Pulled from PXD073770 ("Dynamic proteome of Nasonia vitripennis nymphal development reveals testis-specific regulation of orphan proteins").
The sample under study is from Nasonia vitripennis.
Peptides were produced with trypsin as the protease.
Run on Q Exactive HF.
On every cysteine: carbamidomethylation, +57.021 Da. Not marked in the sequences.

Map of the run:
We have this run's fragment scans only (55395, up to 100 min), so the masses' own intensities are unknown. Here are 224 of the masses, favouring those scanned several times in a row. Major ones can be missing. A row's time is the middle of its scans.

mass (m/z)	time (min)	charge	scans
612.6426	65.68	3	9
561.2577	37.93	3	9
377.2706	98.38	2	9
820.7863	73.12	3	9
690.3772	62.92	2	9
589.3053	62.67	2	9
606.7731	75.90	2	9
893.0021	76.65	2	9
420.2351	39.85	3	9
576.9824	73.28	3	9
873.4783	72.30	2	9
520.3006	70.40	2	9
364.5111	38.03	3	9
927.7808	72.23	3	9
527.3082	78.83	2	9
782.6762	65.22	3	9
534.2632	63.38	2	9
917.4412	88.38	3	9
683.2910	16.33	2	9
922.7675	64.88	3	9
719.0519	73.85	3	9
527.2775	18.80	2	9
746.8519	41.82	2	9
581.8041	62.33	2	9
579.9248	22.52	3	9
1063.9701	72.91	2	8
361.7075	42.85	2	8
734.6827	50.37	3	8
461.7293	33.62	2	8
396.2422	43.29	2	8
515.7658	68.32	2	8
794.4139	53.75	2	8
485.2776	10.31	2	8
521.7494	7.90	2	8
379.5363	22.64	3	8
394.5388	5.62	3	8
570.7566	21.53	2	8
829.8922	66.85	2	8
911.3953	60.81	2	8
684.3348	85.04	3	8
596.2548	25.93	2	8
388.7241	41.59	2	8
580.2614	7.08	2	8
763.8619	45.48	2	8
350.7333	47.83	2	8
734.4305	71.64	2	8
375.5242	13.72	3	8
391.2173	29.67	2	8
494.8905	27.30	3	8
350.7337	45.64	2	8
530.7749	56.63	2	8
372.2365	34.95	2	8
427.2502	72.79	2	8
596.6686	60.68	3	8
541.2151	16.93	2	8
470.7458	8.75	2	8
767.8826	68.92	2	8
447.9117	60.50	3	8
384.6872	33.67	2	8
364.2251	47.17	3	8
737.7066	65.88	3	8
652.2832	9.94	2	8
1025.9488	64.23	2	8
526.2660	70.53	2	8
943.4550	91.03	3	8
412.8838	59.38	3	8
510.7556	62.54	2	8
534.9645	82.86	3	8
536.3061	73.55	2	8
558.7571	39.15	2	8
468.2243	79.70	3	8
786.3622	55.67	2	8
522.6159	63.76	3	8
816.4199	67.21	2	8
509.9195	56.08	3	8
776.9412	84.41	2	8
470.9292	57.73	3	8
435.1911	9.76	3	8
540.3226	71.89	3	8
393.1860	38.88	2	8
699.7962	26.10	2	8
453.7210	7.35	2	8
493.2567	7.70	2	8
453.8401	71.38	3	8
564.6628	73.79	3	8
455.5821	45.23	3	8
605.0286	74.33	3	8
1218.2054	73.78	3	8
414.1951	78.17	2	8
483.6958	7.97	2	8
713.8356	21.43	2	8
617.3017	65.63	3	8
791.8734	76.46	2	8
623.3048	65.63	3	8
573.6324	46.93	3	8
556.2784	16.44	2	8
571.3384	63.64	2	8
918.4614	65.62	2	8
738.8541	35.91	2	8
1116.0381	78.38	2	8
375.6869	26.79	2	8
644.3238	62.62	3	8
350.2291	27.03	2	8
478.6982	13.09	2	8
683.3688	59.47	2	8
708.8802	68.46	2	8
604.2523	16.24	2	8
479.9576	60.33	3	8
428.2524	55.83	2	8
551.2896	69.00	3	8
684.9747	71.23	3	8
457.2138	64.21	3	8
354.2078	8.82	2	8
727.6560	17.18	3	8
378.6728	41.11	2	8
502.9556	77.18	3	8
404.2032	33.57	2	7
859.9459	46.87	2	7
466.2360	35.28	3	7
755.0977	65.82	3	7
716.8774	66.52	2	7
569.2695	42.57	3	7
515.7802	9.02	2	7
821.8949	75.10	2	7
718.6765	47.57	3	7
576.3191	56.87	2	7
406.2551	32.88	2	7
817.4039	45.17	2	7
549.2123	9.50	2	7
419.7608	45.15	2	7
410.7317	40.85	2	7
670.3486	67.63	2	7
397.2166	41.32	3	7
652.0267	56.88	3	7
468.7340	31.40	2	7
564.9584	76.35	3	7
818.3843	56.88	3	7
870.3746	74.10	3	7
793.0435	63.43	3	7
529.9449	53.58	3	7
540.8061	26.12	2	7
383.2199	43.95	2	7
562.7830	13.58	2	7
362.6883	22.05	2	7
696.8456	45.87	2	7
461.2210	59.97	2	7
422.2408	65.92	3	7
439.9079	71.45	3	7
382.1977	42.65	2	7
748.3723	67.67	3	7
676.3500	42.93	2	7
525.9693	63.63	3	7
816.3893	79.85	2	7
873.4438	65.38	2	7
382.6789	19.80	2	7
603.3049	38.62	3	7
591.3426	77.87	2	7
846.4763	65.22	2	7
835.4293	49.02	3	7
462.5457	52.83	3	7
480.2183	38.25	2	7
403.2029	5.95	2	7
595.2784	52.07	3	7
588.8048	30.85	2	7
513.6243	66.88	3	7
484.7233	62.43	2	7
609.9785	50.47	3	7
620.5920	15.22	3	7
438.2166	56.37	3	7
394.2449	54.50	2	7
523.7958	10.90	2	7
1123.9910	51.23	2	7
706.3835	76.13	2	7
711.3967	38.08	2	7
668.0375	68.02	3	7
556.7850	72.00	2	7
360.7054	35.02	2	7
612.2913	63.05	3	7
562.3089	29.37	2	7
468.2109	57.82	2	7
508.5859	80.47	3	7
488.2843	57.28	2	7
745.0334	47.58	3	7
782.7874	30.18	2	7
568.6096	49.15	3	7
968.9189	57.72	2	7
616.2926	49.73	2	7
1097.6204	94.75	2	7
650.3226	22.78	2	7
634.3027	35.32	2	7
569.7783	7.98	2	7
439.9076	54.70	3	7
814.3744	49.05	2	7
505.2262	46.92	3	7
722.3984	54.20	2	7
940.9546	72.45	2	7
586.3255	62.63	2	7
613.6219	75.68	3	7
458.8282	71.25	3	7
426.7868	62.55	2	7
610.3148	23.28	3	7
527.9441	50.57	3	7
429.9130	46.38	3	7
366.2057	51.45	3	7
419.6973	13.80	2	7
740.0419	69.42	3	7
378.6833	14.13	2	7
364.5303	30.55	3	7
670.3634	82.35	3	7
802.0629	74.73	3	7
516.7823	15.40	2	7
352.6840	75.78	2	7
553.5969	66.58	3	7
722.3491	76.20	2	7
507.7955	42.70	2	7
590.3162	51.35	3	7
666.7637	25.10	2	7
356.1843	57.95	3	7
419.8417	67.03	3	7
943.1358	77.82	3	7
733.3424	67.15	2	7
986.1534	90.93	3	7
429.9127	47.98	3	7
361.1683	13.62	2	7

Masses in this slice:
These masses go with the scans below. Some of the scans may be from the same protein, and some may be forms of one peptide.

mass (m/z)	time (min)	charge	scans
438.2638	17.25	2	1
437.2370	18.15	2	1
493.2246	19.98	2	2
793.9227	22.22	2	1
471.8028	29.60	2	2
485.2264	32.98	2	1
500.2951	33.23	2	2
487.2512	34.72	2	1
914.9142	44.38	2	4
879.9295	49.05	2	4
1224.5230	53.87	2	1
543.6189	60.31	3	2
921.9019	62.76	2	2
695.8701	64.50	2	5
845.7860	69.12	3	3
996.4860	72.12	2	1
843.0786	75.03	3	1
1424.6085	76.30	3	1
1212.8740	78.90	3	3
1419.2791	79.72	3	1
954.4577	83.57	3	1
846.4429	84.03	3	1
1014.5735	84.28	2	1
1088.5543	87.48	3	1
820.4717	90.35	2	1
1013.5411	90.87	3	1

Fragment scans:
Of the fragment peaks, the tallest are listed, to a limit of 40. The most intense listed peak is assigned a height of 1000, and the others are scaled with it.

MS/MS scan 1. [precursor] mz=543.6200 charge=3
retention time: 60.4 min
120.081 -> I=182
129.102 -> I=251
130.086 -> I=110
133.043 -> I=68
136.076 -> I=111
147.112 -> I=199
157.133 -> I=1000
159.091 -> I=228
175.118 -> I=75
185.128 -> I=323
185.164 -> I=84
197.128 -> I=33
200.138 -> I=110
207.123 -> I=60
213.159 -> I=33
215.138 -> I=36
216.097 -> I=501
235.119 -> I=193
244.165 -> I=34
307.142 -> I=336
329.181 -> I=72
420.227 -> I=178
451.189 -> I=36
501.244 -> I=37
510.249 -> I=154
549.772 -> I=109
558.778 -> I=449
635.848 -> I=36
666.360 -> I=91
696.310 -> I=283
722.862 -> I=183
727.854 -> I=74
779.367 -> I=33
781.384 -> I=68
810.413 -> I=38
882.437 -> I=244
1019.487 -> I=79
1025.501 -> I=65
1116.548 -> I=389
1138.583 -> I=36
Peptide: ALTNLPHTDFVLCK
Match probability: 0.99
Ion assignments: immonium F (120.081), y1-18 (129.102), y1-17 (130.086), immonium C(cam) (133.043), y1 (147.112), a2 (157.133), b2 (185.128), VL-28 internal (185.164), LT-18 internal (197.128), PH-28 internal (207.123), VL internal (213.159), LT internal (215.138), TN internal (216.097), PH internal (235.119), y2 (307.142), LTN internal (329.181), y3 (420.227), PHTD internal (451.189), y8-18^2 (501.244), y8^2 (510.249), y9-18^2 (549.772), y9^2 (558.778), y5 (666.360), y12^2 (722.862), y6 (781.384), y7 (882.437), y8 (1019.487), y9 (1116.548)

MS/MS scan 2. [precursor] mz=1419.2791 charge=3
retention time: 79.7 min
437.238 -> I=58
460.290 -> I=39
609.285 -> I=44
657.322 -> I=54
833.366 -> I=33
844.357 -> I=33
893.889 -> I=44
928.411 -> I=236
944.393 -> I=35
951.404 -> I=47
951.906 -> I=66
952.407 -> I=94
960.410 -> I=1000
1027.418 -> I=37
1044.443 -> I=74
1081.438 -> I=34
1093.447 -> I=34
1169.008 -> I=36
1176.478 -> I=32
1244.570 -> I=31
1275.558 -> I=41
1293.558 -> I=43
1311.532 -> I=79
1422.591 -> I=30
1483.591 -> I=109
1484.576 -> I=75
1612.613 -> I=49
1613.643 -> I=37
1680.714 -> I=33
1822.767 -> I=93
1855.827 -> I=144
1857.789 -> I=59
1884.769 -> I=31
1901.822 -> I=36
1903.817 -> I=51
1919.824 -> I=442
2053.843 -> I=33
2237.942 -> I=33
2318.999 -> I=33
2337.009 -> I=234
Peptide: LGLGFDDDEMTVEEEKADNEVPPLEGDTEEASRM[+15.9949]EEVD
Match probability: 0.90
Ion assignments: PPLE internal (437.238), PPLEGD internal (609.285), b8 (833.366), y17-64^2 (928.411), b9-18 (944.393), y17-18^2 (951.404), y17-17^2 (951.906), y8 (952.407), y17^2 (960.410), y9 (1081.438), b10 (1093.447), b21^2 (1169.008), b11-18 (1176.478), b12-18 (1275.558), b12 (1293.558), y11 (1311.532), b13 (1422.591), y13 (1483.591), y14 (1612.613), b15 (1680.714), y16 (1822.767), y17-64 (1855.827), y33^2 (1884.769), y17-18 (1901.822), y17 (1919.824), b20 (2237.942), b21-18 (2318.999), b21 (2337.009)

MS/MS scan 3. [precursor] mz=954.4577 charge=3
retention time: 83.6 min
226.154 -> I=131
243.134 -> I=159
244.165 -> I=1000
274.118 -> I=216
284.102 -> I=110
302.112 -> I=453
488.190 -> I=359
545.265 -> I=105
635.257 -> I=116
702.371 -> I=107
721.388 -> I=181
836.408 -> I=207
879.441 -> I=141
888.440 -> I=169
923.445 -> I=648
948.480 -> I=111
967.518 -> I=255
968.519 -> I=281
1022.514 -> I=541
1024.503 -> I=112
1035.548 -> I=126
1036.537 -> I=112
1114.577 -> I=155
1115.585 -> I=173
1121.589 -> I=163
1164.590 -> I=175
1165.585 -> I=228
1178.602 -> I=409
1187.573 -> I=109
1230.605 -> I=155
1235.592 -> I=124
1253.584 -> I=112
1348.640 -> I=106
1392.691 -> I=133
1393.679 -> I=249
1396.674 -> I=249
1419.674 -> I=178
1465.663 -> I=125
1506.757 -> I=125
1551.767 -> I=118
Peptide: DWWFGTKPGQYVSMGVVSDGSYGIPK
Match probability: 0.90
Ion assignments: y2-18 (226.154), y2 (244.165), a2 (274.118), b2-18 (284.102), b2 (302.112), b3 (488.190), b4 (635.257), y7 (721.388), y8 (836.408), y9 (923.445), y10 (1022.514), y11 (1121.589), y12 (1178.602), y23^2 (1187.573), y14 (1396.674), b12 (1465.663)

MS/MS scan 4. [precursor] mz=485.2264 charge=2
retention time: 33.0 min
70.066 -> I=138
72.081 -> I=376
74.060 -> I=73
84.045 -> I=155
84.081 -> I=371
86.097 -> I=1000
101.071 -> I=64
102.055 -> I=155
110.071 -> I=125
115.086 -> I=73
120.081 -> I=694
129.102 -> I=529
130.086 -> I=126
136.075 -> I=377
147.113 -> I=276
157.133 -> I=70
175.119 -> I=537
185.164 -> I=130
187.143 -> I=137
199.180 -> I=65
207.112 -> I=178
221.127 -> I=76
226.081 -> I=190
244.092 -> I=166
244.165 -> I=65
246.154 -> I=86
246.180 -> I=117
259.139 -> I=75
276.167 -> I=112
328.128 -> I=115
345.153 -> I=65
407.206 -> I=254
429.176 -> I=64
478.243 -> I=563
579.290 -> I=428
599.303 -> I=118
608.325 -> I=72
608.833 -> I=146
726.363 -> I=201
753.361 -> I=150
Peptide: ENFTAMTR
Match probability: 0.99
Ion assignments: immonium T (74.060), immonium E-18 (84.045), a1 (102.055), immonium F (120.081), y1 (175.119), b2-18 (226.081), b2 (244.092), y2-17 (259.139), y2 (276.167), y3 (407.206), y4 (478.243), y5 (579.290), y6 (726.363)

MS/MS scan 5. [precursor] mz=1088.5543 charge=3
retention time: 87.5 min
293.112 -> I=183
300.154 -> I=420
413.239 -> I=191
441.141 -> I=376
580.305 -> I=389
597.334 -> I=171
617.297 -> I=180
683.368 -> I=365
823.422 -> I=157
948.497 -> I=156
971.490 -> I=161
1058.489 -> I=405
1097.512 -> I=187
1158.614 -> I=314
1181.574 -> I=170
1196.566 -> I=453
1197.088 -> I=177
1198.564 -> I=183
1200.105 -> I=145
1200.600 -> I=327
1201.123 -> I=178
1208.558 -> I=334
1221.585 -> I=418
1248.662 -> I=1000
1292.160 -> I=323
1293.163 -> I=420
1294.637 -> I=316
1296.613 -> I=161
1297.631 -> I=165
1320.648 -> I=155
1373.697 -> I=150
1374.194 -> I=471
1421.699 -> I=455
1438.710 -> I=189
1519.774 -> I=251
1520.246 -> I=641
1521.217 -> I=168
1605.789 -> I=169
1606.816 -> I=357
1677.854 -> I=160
Peptide: GLEIVASSLGAEN[+0.9840]GQSAAALTVAEQYIHAFDK picked at isotope +2
Match probability: 0.85
Ion assignments: b3 (300.154), b4 (413.239), y5 (617.297), y23^2 (1196.566), y10 (1221.585), y25^2 (1296.613), y11 (1320.648), y12 (1421.699)

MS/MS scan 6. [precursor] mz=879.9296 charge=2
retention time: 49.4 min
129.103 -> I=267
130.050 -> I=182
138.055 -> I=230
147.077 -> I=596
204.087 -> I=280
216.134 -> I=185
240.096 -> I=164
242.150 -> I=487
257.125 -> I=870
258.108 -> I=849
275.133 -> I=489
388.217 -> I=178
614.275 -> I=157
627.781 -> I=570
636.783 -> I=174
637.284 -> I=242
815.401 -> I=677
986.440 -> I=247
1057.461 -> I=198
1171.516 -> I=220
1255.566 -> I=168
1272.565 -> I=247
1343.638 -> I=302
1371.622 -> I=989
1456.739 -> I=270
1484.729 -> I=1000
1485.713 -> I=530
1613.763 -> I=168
Peptide: ELEEERAEANTVLQQ
Match probability: 0.99
Ion assignments: y1-17 (130.050), y1 (147.077), LQ internal (242.150), y2-18 (257.125), y2-17 (258.108), y2 (275.133), y3 (388.217), b11-18^2 (627.781), b11^2 (636.783), b11^2+i (637.284), y14^2 (815.401), b8 (986.440), b9 (1057.461), b10 (1171.516), b11 (1272.565), a12 (1343.638), b12 (1371.622), b13 (1484.729)

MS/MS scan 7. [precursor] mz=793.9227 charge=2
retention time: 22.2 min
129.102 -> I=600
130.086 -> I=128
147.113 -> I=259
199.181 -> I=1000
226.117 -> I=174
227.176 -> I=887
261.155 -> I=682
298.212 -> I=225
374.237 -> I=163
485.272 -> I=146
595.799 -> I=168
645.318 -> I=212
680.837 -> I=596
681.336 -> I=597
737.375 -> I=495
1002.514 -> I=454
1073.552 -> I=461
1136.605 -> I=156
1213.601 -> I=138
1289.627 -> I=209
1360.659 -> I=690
Peptide: ILASEADKQEQINK
Match probability: 0.99
Ion assignments: y1-18 (129.102), y1-17 (130.086), y1 (147.113), a2 (199.181), b2 (227.176), y2 (261.155), b3 (298.212), y3 (374.237), y4-17 (485.272), y11^2 (645.318), y12^2 (680.837), y12^2+i (681.336), y13^2 (737.375), y8 (1002.514), y9 (1073.552), b11 (1213.601), y11 (1289.627), y12 (1360.659)

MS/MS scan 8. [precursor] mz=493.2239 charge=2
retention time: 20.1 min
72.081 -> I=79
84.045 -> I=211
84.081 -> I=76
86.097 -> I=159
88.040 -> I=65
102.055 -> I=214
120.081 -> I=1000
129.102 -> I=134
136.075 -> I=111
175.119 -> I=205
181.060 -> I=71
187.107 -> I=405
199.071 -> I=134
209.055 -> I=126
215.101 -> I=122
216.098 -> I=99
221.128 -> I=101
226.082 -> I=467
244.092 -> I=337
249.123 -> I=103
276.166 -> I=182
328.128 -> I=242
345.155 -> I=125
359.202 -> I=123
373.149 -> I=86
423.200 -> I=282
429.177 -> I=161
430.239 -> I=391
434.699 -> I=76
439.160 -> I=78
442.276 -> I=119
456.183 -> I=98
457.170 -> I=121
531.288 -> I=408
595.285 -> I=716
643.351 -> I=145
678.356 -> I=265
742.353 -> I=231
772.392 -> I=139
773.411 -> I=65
Against scan 4, this peptide measures about 16.00 Da heavier. Shared peaks include scan 4's b2, y1 and y2. Shifted by that mass: scan 4's y3 to 423.200, y5 to 595.285, y6 to 742.353.
Peptide: ENFTAM[+15.9949]TR
Match probability: 0.99
Ion assignments: immonium E-18 (84.045), a1 (102.055), immonium F (120.081), y1 (175.119), a2 (216.098), FT-28 internal (221.128), b2-18 (226.082), b2 (244.092), FT internal (249.123), y2 (276.166), y3-64 (359.202), b3-18 (373.149), y3 (423.200), y4-64 (430.239), y5-64 (531.288), y5 (595.285), y6-64 (678.356), y6 (742.353)

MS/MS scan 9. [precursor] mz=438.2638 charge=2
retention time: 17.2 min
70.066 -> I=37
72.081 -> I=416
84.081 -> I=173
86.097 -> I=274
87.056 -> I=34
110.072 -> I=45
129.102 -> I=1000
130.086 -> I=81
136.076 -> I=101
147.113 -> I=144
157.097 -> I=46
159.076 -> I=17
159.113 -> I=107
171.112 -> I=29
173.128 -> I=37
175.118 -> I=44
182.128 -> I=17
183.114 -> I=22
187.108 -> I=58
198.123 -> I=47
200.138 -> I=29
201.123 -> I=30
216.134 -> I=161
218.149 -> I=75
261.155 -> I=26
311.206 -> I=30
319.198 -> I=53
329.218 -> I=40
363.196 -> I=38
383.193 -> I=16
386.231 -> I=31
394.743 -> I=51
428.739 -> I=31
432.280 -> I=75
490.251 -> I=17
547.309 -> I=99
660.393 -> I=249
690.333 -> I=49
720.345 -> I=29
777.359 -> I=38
Peptide: SKLDITAK
Match probability: 0.99
Ion assignments: immonium K-17 (84.081), immonium L/I (86.097), y1-18 (129.102), y1-17 (130.086), y1 (147.113), b2-18 (198.123), y2-18 (200.138), y2-17 (201.123), b2 (216.134), y2 (218.149), b3-18 (311.206), y3 (319.198), b3 (329.218), y7-17^2 (386.231), y7^2 (394.743), y4 (432.280), y5 (547.309), y6 (660.393)

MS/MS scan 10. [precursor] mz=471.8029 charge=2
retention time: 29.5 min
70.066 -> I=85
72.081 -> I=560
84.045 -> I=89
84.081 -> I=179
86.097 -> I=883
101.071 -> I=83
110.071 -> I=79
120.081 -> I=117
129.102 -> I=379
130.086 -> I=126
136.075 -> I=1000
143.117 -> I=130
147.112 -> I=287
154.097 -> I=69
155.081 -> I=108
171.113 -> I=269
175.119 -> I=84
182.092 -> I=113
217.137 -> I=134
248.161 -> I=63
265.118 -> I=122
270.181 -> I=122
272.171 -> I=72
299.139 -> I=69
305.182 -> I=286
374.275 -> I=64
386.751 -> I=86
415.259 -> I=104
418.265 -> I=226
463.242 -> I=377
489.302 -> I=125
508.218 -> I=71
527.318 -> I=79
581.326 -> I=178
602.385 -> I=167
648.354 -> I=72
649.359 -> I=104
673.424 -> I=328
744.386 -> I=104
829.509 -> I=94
Peptide: LGVAIDKVK
Match probability: 0.99
Ion assignments: immonium V (72.081), immonium K-17 (84.081), immonium L/I (86.097), y1-18 (129.102), y1-17 (130.086), a2 (143.117), y1 (147.112), b2 (171.113), b3 (270.181), y3 (374.275), y7^2 (386.751), y8^2 (415.259), y4 (489.302), y5 (602.385), y6 (673.424), y8 (829.509)
Likely interfering peptide: QAYYIGTK [z=2] - y2 (248.161), y3 (305.182), y4 (418.265), y5 (581.326), y6 (744.386)

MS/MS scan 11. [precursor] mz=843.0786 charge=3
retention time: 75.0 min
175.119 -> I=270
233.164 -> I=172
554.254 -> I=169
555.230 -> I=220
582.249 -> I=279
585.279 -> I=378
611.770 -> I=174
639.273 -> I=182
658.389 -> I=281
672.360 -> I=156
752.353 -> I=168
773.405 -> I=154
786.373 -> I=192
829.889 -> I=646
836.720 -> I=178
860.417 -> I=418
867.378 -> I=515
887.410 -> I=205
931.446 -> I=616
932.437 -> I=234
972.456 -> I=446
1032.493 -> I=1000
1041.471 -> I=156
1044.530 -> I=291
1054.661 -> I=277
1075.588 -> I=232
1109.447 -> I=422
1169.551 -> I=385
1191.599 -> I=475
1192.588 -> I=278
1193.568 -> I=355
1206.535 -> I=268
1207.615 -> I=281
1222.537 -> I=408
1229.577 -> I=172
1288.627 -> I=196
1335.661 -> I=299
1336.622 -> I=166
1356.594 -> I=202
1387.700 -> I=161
Peptide: YGWKEESDNIIFIANQDENIK picked at isotope +1
Match probability: 0.90
Ion assignments: b9^2 (555.230), b10^2 (611.770), y7 (860.417), y8 (931.446), y9 (1044.530), b9 (1109.447), y10 (1191.599), b10 (1222.537)

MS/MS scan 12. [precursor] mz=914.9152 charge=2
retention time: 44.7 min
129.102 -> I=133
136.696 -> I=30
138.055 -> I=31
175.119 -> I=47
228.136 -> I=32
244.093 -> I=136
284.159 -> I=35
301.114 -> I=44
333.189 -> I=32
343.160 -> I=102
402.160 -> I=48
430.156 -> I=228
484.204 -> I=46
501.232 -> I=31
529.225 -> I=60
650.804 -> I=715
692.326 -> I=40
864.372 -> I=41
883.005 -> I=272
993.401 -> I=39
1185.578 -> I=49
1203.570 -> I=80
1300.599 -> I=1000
Peptide: ADNEVPPLEGDTEEASR
Match probability: 0.99
Ion assignments: y1 (175.119), NE internal (244.093), b3 (301.114), y3 (333.189), NEV internal (343.160), a4 (402.160), b4 (430.156), a5 (501.232), b5 (529.225), y12^2 (650.804), y6 (692.326), y8 (864.372), y9 (993.401), y11 (1203.570), y12 (1300.599)

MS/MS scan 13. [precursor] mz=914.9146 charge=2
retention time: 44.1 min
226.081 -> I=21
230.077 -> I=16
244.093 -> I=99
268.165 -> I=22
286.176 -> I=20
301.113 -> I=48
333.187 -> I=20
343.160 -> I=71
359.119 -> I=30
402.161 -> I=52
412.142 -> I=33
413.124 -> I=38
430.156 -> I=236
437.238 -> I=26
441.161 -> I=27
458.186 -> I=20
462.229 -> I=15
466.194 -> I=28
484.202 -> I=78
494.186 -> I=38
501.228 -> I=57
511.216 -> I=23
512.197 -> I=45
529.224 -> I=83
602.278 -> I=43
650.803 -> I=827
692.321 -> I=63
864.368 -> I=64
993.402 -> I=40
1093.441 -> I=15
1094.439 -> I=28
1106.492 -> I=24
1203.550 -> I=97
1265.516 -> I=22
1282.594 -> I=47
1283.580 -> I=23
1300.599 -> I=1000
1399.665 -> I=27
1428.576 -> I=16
The same precursor as scan 12. The peaks in common include scan 12's b5, y3, y6, y8, y9, y11, y12 and y12^2.
Peptide: ADNEVPPLEGDTEEASR
Match probability: 0.99
Ion assignments: NE-18 internal (226.081), DN internal (230.077), NE internal (244.093), b3 (301.113), y3 (333.187), NEV internal (343.160), DNE internal (359.119), a4 (402.161), b4-18 (412.142), b4 (430.156), PPLE internal (437.238), DNEV internal (458.186), y4 (462.229), a5 (501.228), b5-18 (511.216), b5-17 (512.197), b5 (529.224), y11^2 (602.278), y12^2 (650.803), y6 (692.321), y8 (864.368), y9 (993.402), y10 (1106.492), y11 (1203.550), y12-18 (1282.594), y12-17 (1283.580), y12 (1300.599), y13 (1399.665)

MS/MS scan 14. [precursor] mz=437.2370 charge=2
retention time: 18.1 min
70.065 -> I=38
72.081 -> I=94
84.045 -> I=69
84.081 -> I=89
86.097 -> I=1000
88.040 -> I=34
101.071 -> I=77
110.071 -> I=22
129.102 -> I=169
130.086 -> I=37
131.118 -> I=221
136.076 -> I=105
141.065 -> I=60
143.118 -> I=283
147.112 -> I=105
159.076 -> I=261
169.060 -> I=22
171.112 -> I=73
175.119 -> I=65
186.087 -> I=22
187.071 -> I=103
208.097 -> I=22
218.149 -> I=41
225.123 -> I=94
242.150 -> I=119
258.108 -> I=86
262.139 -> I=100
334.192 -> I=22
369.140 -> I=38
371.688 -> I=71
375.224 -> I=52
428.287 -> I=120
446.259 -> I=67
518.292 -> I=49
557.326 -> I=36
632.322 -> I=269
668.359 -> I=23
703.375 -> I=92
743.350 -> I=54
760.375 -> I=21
Peptide: IQGEALDK
Match probability: 0.99
Ion assignments: immonium E-18 (84.045), immonium K-17 (84.081), immonium L/I (86.097), immonium D (88.040), immonium Q (101.071), y1-18 (129.102), y1-17 (130.086), y1 (147.112), GE-28 internal (159.076), GE-18 internal (169.060), QG internal (186.087), GE internal (187.071), b2-17 (225.123), b2 (242.150), GEA internal (258.108), y2 (262.139), y7-18^2 (371.688), y3 (375.224), y4 (446.259), y6 (632.322), y7-17 (743.350), y7 (760.375)

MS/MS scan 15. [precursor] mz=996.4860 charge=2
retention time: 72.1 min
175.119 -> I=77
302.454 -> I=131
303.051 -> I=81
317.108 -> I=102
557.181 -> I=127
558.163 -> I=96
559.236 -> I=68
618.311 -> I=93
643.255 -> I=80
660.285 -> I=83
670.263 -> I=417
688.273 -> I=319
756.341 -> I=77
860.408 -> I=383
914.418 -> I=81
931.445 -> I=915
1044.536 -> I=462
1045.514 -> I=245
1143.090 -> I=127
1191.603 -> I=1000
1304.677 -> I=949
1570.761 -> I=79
Peptide: EESDNIIFIANQDENIK
Match probability: 0.90
Ion assignments: SDN internal (317.108), b5-18 (557.181), b5-17 (558.163), y5 (618.311), a6 (660.285), b6-18 (670.263), b6 (688.273), y7 (860.408), y8-17 (914.418), y8 (931.445), y9 (1044.536), y10 (1191.603), y11 (1304.677)

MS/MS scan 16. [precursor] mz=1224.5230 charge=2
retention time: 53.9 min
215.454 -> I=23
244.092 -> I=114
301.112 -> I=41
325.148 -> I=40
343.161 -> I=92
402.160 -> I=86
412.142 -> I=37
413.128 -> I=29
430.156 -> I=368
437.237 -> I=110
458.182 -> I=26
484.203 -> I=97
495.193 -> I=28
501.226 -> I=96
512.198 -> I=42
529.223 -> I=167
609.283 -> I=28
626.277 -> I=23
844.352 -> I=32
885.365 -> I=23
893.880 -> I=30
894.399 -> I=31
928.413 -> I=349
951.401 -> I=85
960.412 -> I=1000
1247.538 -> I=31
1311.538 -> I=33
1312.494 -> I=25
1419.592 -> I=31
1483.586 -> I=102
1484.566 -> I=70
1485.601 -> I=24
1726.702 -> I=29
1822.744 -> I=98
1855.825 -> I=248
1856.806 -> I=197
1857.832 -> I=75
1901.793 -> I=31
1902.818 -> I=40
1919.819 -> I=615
Compared with scan 2, the neutral mass is about 1807.78 Da lighter. Shared peaks include that scan's y11, y13, y16, y17 and y17^2. Shifted by that mass: scan 2's b20 to 430.156 (b4 here), b21 to 529.223 (b5 here).
Peptide: ADNEVPPLEGDTEEASRM[+15.9949]EEVD
Match probability: 0.90
Ion assignments: NE internal (244.092), b3 (301.112), NEV-18 internal (325.148), NEV internal (343.161), a4 (402.160), b4-18 (412.142), b4-17 (413.128), b4 (430.156), PPLE internal (437.237), b5-17 (512.198), b5 (529.223), PPLEGD internal (609.283), b6 (626.277), y17-64^2 (928.413), y17-18^2 (951.401), y17^2 (960.412), y11-64 (1247.538), y11 (1311.538), y13-64 (1419.592), y13 (1483.586), y16 (1822.744), y17-64 (1855.825), y17-18 (1901.793), y17 (1919.819)

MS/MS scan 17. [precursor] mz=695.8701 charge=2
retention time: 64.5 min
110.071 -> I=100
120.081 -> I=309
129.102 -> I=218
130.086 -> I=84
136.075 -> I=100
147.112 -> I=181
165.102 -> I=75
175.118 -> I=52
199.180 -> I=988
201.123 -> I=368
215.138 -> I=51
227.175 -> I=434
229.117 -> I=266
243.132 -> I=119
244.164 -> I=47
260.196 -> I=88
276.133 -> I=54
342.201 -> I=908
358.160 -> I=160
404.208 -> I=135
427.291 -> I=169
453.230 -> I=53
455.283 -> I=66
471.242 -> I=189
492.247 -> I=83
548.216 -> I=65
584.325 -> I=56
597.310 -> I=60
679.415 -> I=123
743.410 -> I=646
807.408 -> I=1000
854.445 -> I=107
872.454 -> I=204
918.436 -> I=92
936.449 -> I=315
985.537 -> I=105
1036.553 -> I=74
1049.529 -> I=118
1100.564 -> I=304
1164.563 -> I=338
Peptide: LLDIEPM[+15.9949]M[+15.9949]GVLK
Match probability: 0.99
Ion assignments: y1-18 (129.102), y1-17 (130.086), y1 (147.112), a2 (199.180), LD-28 internal (201.123), IE-28 internal (215.138), b2 (227.175), LD internal (229.117), IE internal (243.132), y2 (260.196), b3 (342.201), DIE internal (358.160), y7^2 (404.208), a4 (427.291), b4 (455.283), LDIE internal (471.242), PM[+15.9949]M[+15.9949]GV internal (548.216), b5 (584.325), y7-64 (743.410), y7 (807.408), y8-64 (872.454), y8-18 (918.436), y8 (936.449), y9-64 (985.537), y9 (1049.529), y10-64 (1100.564), y10 (1164.563)

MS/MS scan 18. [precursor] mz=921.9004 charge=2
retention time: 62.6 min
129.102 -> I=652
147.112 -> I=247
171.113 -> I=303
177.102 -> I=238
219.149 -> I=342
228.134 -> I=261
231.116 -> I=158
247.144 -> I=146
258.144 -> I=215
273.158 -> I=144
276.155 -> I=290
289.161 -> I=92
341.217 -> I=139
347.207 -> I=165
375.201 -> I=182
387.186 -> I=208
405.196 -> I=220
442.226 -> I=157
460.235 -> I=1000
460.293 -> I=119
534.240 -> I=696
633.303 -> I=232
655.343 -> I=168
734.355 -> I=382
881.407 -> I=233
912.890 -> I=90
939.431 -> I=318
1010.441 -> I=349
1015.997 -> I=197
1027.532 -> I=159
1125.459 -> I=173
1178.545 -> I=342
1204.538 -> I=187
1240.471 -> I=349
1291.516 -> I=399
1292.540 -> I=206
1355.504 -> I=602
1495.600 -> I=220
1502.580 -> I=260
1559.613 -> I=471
Peptide: LGLGFDDDEM[+15.9949]TVEEEK
Match probability: 0.99
Ion assignments: y1-18 (129.102), y1 (147.112), b2 (171.113), GLG internal (228.134), y2-18 (258.144), y2 (276.155), b4 (341.217), GLGF internal (375.201), y3-18 (387.186), y3 (405.196), y4 (534.240), y5 (633.303), y6 (734.355), p-18^2 (912.890), y8 (1010.441), y9 (1125.459), y10 (1240.471), y11-64 (1291.516), y11 (1355.504), y13-64 (1495.600), y12 (1502.580), y13 (1559.613)

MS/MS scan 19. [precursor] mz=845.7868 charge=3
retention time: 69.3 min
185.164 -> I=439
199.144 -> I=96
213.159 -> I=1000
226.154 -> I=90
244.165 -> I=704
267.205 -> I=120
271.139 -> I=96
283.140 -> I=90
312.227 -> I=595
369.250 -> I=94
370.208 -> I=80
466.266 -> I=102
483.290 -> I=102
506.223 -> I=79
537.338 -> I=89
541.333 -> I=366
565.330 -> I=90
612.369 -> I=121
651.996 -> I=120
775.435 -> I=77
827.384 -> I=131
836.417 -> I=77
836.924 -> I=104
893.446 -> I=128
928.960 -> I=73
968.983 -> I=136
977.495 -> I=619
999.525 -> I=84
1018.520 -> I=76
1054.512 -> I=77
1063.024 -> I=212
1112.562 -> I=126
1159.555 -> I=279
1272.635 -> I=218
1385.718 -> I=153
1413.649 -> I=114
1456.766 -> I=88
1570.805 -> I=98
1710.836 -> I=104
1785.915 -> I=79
Peptide: VLVVGNPANTNALICSHYAPSIPK
Match probability: 0.99
Ion assignments: a2 (185.164), VV internal (199.144), b2 (213.159), y2-18 (226.154), y2 (244.165), VGN internal (271.139), NPA internal (283.140), b3 (312.227), LVVG internal (369.250), VVGN internal (370.208), y5 (541.333), b6-17 (565.330), y6 (612.369), y7 (775.435), y15^2 (836.417), y15^2+i (836.924), y16^2 (893.446), y17^2 (928.960), y18-17^2 (968.983), y18^2 (977.495), y9 (999.525), y20-17^2 (1054.512), y20^2 (1063.024), y21^2 (1112.562), y10 (1159.555), y11 (1272.635), y12 (1385.718), y13 (1456.766), y14 (1570.805)

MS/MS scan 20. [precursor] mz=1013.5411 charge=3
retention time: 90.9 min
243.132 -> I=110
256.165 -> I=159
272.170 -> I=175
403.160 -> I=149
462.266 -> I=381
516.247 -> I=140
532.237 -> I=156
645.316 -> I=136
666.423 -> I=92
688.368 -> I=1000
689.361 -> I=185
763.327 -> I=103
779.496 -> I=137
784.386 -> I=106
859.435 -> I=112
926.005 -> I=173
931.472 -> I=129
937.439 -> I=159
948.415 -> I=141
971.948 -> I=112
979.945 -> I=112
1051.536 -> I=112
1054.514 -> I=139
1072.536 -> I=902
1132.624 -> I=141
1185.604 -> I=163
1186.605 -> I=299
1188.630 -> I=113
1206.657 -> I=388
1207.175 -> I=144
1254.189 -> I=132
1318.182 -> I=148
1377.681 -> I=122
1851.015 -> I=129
Peptide: GVVM[+15.9949]ELEDLALPLLKDVLPTADPEPAFK picked at isotope +2
Match probability: 0.90
Ion assignments: EL internal (243.132), b3 (256.165), y4 (462.266), b5 (532.237), b6 (645.316), y6 (688.368), y17^2 (926.005), y10-18 (1054.514), y10 (1072.536), y11 (1185.604), b11 (1186.605), y17 (1851.015)

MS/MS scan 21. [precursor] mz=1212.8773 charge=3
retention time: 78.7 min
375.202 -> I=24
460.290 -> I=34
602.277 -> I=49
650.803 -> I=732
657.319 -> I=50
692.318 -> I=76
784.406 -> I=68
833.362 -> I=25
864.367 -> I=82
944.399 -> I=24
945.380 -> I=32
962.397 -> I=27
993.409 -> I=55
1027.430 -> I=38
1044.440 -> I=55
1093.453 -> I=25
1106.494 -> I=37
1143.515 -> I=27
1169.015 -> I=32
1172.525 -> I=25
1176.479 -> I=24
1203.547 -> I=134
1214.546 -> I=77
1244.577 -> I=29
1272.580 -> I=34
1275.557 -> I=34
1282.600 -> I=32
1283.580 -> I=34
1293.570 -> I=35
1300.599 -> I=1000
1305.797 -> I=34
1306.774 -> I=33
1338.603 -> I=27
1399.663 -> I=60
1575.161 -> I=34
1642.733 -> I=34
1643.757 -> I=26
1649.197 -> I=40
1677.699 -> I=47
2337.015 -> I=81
Relative to scan 12, this peptide measures about 1807.79 Da heavier. Shared peaks include scan 12's y6, y8, y9, y11, y12 and y12^2. Moved by the same mass: that scan's b5 to 2337.015 (b21 here).
Peptide: LGLGFDDDEMTVEEEKADNEVPPLEGDTEEASR
Match probability: 0.90
Ion assignments: GLGF internal (375.202), y11^2 (602.277), y12^2 (650.803), y6 (692.318), b8 (833.362), y8 (864.367), b9-18 (944.399), b9 (962.397), y9 (993.409), b10 (1093.453), y10 (1106.494), b21^2 (1169.015), y21^2 (1172.525), b11-18 (1176.479), y11 (1203.547), y23^2 (1272.580), b12-18 (1275.557), y12-18 (1282.600), y12-17 (1283.580), b12 (1293.570), y12 (1300.599), y13 (1399.663), y28^2 (1575.161), b21 (2337.015)

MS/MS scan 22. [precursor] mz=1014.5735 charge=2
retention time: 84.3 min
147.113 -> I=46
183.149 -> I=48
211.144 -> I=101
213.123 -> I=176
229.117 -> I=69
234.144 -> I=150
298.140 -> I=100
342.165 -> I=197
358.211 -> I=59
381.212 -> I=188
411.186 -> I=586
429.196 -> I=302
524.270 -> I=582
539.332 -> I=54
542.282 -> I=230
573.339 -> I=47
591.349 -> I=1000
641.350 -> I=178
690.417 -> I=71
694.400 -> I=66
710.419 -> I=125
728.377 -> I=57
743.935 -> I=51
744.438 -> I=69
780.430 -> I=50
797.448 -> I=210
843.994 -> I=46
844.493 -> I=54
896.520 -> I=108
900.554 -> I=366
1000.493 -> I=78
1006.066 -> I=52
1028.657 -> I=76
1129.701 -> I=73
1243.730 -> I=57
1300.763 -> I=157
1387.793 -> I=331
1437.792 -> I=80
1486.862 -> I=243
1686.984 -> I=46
Peptide: [+42.0106]-AVESIVSGNTKPLVPLFSK
Match probability: 0.99
Ion assignments: y1 (147.113), PL-28 internal (183.149), PL internal (211.144), b2 (213.123), VE internal (229.117), y2 (234.144), b3 (342.165), PLF internal (358.211), y3 (381.212), b4-18 (411.186), b4 (429.196), b5-18 (524.270), b5 (542.282), y5-18 (573.339), y5 (591.349), b6 (641.350), y6 (690.417), y13^2 (694.400), b7 (728.377), y14^2 (743.935), y14^2+i (744.438), y16^2 (843.994), y16^2+i (844.493), y8 (900.554), b10 (1000.493), p-17^2 (1006.066), y9 (1028.657), y10 (1129.701), y11 (1243.730), y12 (1300.763), y13 (1387.793), b14 (1437.792), y14 (1486.862), y16 (1686.984)

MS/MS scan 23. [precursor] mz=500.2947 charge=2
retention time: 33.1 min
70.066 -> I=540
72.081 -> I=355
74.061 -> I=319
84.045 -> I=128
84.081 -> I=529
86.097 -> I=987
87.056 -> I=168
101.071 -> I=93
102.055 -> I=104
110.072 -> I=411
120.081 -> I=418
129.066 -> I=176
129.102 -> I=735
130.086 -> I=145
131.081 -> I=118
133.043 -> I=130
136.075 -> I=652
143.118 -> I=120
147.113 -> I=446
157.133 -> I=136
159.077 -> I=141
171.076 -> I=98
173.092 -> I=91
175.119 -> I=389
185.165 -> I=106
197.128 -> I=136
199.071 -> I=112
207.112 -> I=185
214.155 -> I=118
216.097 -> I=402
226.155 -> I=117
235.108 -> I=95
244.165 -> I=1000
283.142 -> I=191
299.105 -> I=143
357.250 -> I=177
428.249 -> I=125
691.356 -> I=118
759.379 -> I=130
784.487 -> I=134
Peptide: TNNTVIIPK
Match probability: 0.99
Ion assignments: immonium P (70.066), immonium V (72.081), a1 (74.061), immonium K-17 (84.081), immonium L/I (86.097), immonium N (87.056), y1-18 (129.102), y1-17 (130.086), y1 (147.113), b2-17 (199.071), b2 (216.097), y2-18 (226.155), y2 (244.165), y3 (357.250), NTVI internal (428.249), y7 (784.487)

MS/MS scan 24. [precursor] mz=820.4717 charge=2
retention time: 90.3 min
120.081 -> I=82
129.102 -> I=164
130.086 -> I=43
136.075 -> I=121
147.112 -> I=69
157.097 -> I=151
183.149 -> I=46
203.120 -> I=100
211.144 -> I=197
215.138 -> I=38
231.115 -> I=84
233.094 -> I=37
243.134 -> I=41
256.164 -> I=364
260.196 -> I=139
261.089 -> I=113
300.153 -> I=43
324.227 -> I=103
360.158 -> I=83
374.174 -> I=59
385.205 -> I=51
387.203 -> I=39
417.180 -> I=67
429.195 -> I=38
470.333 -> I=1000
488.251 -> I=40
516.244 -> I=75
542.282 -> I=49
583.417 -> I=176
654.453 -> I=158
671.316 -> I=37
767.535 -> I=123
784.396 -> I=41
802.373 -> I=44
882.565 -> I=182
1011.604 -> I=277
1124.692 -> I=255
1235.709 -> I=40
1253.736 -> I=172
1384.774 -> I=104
Peptide: GVVMELEDLALPLLK
Match probability: 0.99
Ion assignments: a2 (129.102), y1-17 (130.086), y1 (147.112), b2 (157.097), LP-28 internal (183.149), VM-28 internal (203.120), LP internal (211.144), EL-28 internal (215.138), VM internal (231.115), ME-28 internal (233.094), EL internal (243.134), b3 (256.164), y2 (260.196), ME internal (261.089), DLA internal (300.153), LPL internal (324.227), VME internal (360.158), MEL internal (374.174), b4 (387.203), EDLA internal (429.195), y4 (470.333), a5 (488.251), b5 (516.244), y5 (583.417), y6 (654.453), y7 (767.535), y8 (882.565), y9 (1011.604), y10 (1124.692), y11-18 (1235.709), y11 (1253.736), y12 (1384.774)

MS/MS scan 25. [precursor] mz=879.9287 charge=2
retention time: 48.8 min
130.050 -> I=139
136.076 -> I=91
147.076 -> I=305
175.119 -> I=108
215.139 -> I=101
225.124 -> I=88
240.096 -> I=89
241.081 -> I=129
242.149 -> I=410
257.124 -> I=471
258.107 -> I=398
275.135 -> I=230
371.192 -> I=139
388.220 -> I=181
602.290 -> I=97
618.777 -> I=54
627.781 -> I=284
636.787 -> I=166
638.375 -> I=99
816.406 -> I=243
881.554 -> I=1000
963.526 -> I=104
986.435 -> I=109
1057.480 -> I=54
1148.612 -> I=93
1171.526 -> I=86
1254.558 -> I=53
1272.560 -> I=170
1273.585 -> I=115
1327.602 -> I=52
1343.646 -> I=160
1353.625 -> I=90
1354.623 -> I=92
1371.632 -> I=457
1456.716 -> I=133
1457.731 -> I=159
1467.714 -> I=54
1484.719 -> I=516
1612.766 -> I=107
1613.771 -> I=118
The same precursor as scan 6. Shared peaks include scan 6's b10, b11, b11^2, b12, b13, y1, y2 and y3.
Peptide: ELEEERAEANTVLQQ
Match probability: 0.99
Ion assignments: y1-17 (130.050), y1 (147.076), a2 (215.139), b2-18 (225.124), LQ internal (242.149), y2-18 (257.124), y2-17 (258.107), y2 (275.135), y3-17 (371.192), y3 (388.220), b11-18^2 (627.781), b11^2 (636.787), b8 (986.435), b9 (1057.480), b10 (1171.526), b11-18 (1254.558), b11 (1272.560), a12 (1343.646), b12-18 (1353.625), b12-17 (1354.623), b12 (1371.632), a13 (1456.716), a13+i (1457.731), b13-17 (1467.714), b13 (1484.719), b14 (1612.766), b14+i (1613.771)

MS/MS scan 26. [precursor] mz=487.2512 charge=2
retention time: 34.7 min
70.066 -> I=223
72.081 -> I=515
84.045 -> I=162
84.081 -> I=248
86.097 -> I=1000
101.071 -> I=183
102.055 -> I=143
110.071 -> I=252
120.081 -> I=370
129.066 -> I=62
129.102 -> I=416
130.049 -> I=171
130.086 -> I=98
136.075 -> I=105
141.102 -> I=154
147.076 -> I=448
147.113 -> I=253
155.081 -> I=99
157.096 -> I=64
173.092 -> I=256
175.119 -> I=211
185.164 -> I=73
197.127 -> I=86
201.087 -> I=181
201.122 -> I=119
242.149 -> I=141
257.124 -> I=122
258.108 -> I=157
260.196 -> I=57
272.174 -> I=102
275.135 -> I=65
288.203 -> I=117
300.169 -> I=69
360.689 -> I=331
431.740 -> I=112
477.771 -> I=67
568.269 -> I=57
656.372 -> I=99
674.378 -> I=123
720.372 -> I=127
Compared with scan 25, the neutral mass is about 785.36 Da lighter. The peaks in common include that scan's y1 and y2. Shifted by that mass: scan 25's b8 to 201.087 (b2 here).
Peptide: AEANTVLQQ
Match probability: 0.60
Ion assignments: immonium V (72.081), immonium E-18 (84.045), immonium L/I (86.097), immonium Q (101.071), immonium E (102.055), y1-18 (129.066), y1-17 (130.049), y1 (147.076), a2 (173.092), b2 (201.087), y2-18 (257.124), y2-17 (258.108), y2 (275.135), b6-18 (568.269)

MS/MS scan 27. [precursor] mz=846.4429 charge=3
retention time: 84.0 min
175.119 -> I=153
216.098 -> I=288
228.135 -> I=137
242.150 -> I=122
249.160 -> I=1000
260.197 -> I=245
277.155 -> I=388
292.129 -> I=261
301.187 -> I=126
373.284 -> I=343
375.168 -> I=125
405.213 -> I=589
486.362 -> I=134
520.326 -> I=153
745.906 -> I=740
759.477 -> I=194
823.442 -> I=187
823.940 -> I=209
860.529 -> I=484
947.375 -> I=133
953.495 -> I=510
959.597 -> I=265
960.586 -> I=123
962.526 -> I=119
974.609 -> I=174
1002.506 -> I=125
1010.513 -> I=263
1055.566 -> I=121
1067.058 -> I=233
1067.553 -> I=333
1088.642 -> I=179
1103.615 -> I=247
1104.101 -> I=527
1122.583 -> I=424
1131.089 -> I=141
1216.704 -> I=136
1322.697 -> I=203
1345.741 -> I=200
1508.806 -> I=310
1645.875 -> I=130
Peptide: LYQLNPYHYEQEVTCLILLK
Match probability: 0.99
Ion assignments: LN internal (228.135), QL internal (242.150), a2 (249.160), y2 (260.197), b2 (277.155), YQ internal (292.129), y3 (373.284), NPY internal (375.168), b3 (405.213), y4 (486.362), y12-18^2 (745.906), y6 (759.477), y13^2 (823.442), y13^2+i (823.940), y7 (860.529), y15^2 (953.495), y8 (959.597), y16^2 (1010.513), y17^2 (1067.058), y17^2+i (1067.553), y9 (1088.642), y18-17^2 (1122.583), y18^2 (1131.089), y10 (1216.704), y11 (1345.741), y12 (1508.806), y13 (1645.875)

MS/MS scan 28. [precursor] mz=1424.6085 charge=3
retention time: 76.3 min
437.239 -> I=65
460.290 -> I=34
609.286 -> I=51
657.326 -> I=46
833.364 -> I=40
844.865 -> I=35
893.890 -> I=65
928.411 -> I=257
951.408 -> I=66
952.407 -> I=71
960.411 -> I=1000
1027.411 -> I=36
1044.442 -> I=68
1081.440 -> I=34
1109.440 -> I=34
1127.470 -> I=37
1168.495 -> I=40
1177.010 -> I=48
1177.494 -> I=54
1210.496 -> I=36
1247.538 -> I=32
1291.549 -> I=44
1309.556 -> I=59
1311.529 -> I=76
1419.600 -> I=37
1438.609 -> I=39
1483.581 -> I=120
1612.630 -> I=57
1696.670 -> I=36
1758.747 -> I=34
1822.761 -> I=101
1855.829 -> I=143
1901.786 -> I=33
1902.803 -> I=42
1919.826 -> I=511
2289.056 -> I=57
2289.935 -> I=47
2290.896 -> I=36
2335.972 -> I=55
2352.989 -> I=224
Against scan 2, this peptide measures about 15.99 Da heavier. The peaks in common include that scan's y8, y9, y11, y13, y14, y16, y17 and y17^2. Moved by the same mass: that scan's b10 to 1109.440, b12 to 1309.556, b13 to 1438.609, b15 to 1696.670, b21 to 2352.989.
Peptide: LGLGFDDDEM[+15.9949]TVEEEKADNEVPPLEGDTEEASRM[+15.9949]EEVD
Match probability: 0.90
Ion assignments: PPLE internal (437.239), PPLEGD internal (609.286), b8 (833.364), y17-64^2 (928.411), y17-18^2 (951.408), y8 (952.407), y17^2 (960.411), y9 (1081.440), b10 (1109.440), b20^2 (1127.470), b21-17^2 (1168.495), b21^2 (1177.010), b11 (1210.496), y11-64 (1247.538), b12-18 (1291.549), b12 (1309.556), y11 (1311.529), b13 (1438.609), y13 (1483.581), y14 (1612.630), b15 (1696.670), y16 (1822.761), y17-18 (1901.786), y17-17 (1902.803), y17 (1919.826), b21-17 (2335.972), b21 (2352.989)

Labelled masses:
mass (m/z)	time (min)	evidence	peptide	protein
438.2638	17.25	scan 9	SKLDITAK	Malate dehydrogenase (A0A7M7G6L7)
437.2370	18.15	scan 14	IQGEALDK	Malate dehydrogenase (A0A7M7G6L7)
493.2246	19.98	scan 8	ENFTAM[+15.9949]TR	Malate dehydrogenase (A0A7M7G6L7)
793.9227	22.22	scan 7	ILASEADKQEQINK	Band 7 domain-containing protein (A0A7M7H6Q2)
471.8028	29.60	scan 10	LGVAIDKVK	Malate dehydrogenase (A0A7M7G6L7)
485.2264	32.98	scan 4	ENFTAMTR	Malate dehydrogenase (A0A7M7G6L7)
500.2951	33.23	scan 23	TNNTVIIPK	Band 7 domain-containing protein (A0A7M7H6Q2)
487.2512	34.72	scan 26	AEANTVLQQ (uncertain)	Malate dehydrogenase (A0A7M7G6L7), if the peptide is right
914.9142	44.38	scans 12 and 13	ADNEVPPLEGDTEEASR	Heat shock protein 83 (A0A7M7J988)
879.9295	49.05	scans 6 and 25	ELEEERAEANTVLQQ	Malate dehydrogenase (A0A7M7G6L7)
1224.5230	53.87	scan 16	ADNEVPPLEGDTEEASRM[+15.9949]EEVD	Heat shock protein 83 (A0A7M7J988)
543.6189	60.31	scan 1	ALTNLPHTDFVLCK	Eukaryotic translation initiation factor 3 subunit K (A0A7M7G7D7)
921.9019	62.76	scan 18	LGLGFDDDEM[+15.9949]TVEEEK	Heat shock protein 83 (A0A7M7J988)
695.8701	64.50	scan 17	LLDIEPM[+15.9949]M[+15.9949]GVLK	Malate dehydrogenase (A0A7M7G6L7)
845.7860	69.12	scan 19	VLVVGNPANTNALICSHYAPSIPK	Malate dehydrogenase (A0A7M7G6L7)
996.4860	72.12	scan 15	EESDNIIFIANQDENIK	Eukaryotic translation initiation factor 3 subunit K (A0A7M7G7D7)
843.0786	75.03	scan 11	YGWKEESDNIIFIANQDENIK picked at isotope +1	Eukaryotic translation initiation factor 3 subunit K (A0A7M7G7D7)
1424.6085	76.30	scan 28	LGLGFDDDEM[+15.9949]TVEEEKADNEVPPLEGDTEEASRM[+15.9949]EEVD	Heat shock protein 83 (A0A7M7J988)
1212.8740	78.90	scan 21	LGLGFDDDEMTVEEEKADNEVPPLEGDTEEASR	Heat shock protein 83 (A0A7M7J988)
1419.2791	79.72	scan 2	LGLGFDDDEMTVEEEKADNEVPPLEGDTEEASRM[+15.9949]EEVD	Heat shock protein 83 (A0A7M7J988)
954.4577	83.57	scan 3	DWWFGTKPGQYVSMGVVSDGSYGIPK	Malate dehydrogenase (A0A7M7G6L7)
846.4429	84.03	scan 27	LYQLNPYHYEQEVTCLILLK	Eukaryotic translation initiation factor 3 subunit K (A0A7M7G7D7)
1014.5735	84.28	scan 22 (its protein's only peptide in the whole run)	[+42.0106]-AVESIVSGNTKPLVPLFSK	Protein N-terminal glutamine amidohydrolase (A0A7M7GAU9) (rests on one peptide)
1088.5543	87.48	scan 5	GLEIVASSLGAEN[+0.9840]GQSAAALTVAEQYIHAFDK picked at isotope +2	Band 7 domain-containing protein (A0A7M7H6Q2)
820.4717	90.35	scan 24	GVVMELEDLALPLLK	Malate dehydrogenase (A0A7M7G6L7)
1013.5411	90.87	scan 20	GVVM[+15.9949]ELEDLALPLLKDVLPTADPEPAFK picked at isotope +2	Malate dehydrogenase (A0A7M7G6L7)

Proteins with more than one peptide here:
- Scans 1, 11, 15 and 27: 4 peptides of Eukaryotic translation initiation factor 3 subunit K (100117980, A0A7M7G7D7). These scans cover residues 51-84 and 178-198 of its 219 residues.
- Scans 2, 12, 13, 16, 18, 21 and 28: 5 peptides of Heat shock protein 83 (A0A7M7J988). These scans cover residues 684-721 of its 721 residues.
- Scans 3, 4, 6, 8, 9, 10, 14, 17, 19, 20, 24 and 25: 10 peptides of Malate dehydrogenase (100119291, A0A7M7G6L7). These scans cover residues 40-79, 111-118, 126-157, 171-179, 256-281 and 310-332 of its 332 residues. Scan 26 may belong here too.
- Scans 5, 7 and 23: 3 peptides of Band 7 domain-containing protein (100123383, A0A7M7H6Q2). These scans cover residues 236-249, 267-298 and 302-310 of its 385 residues.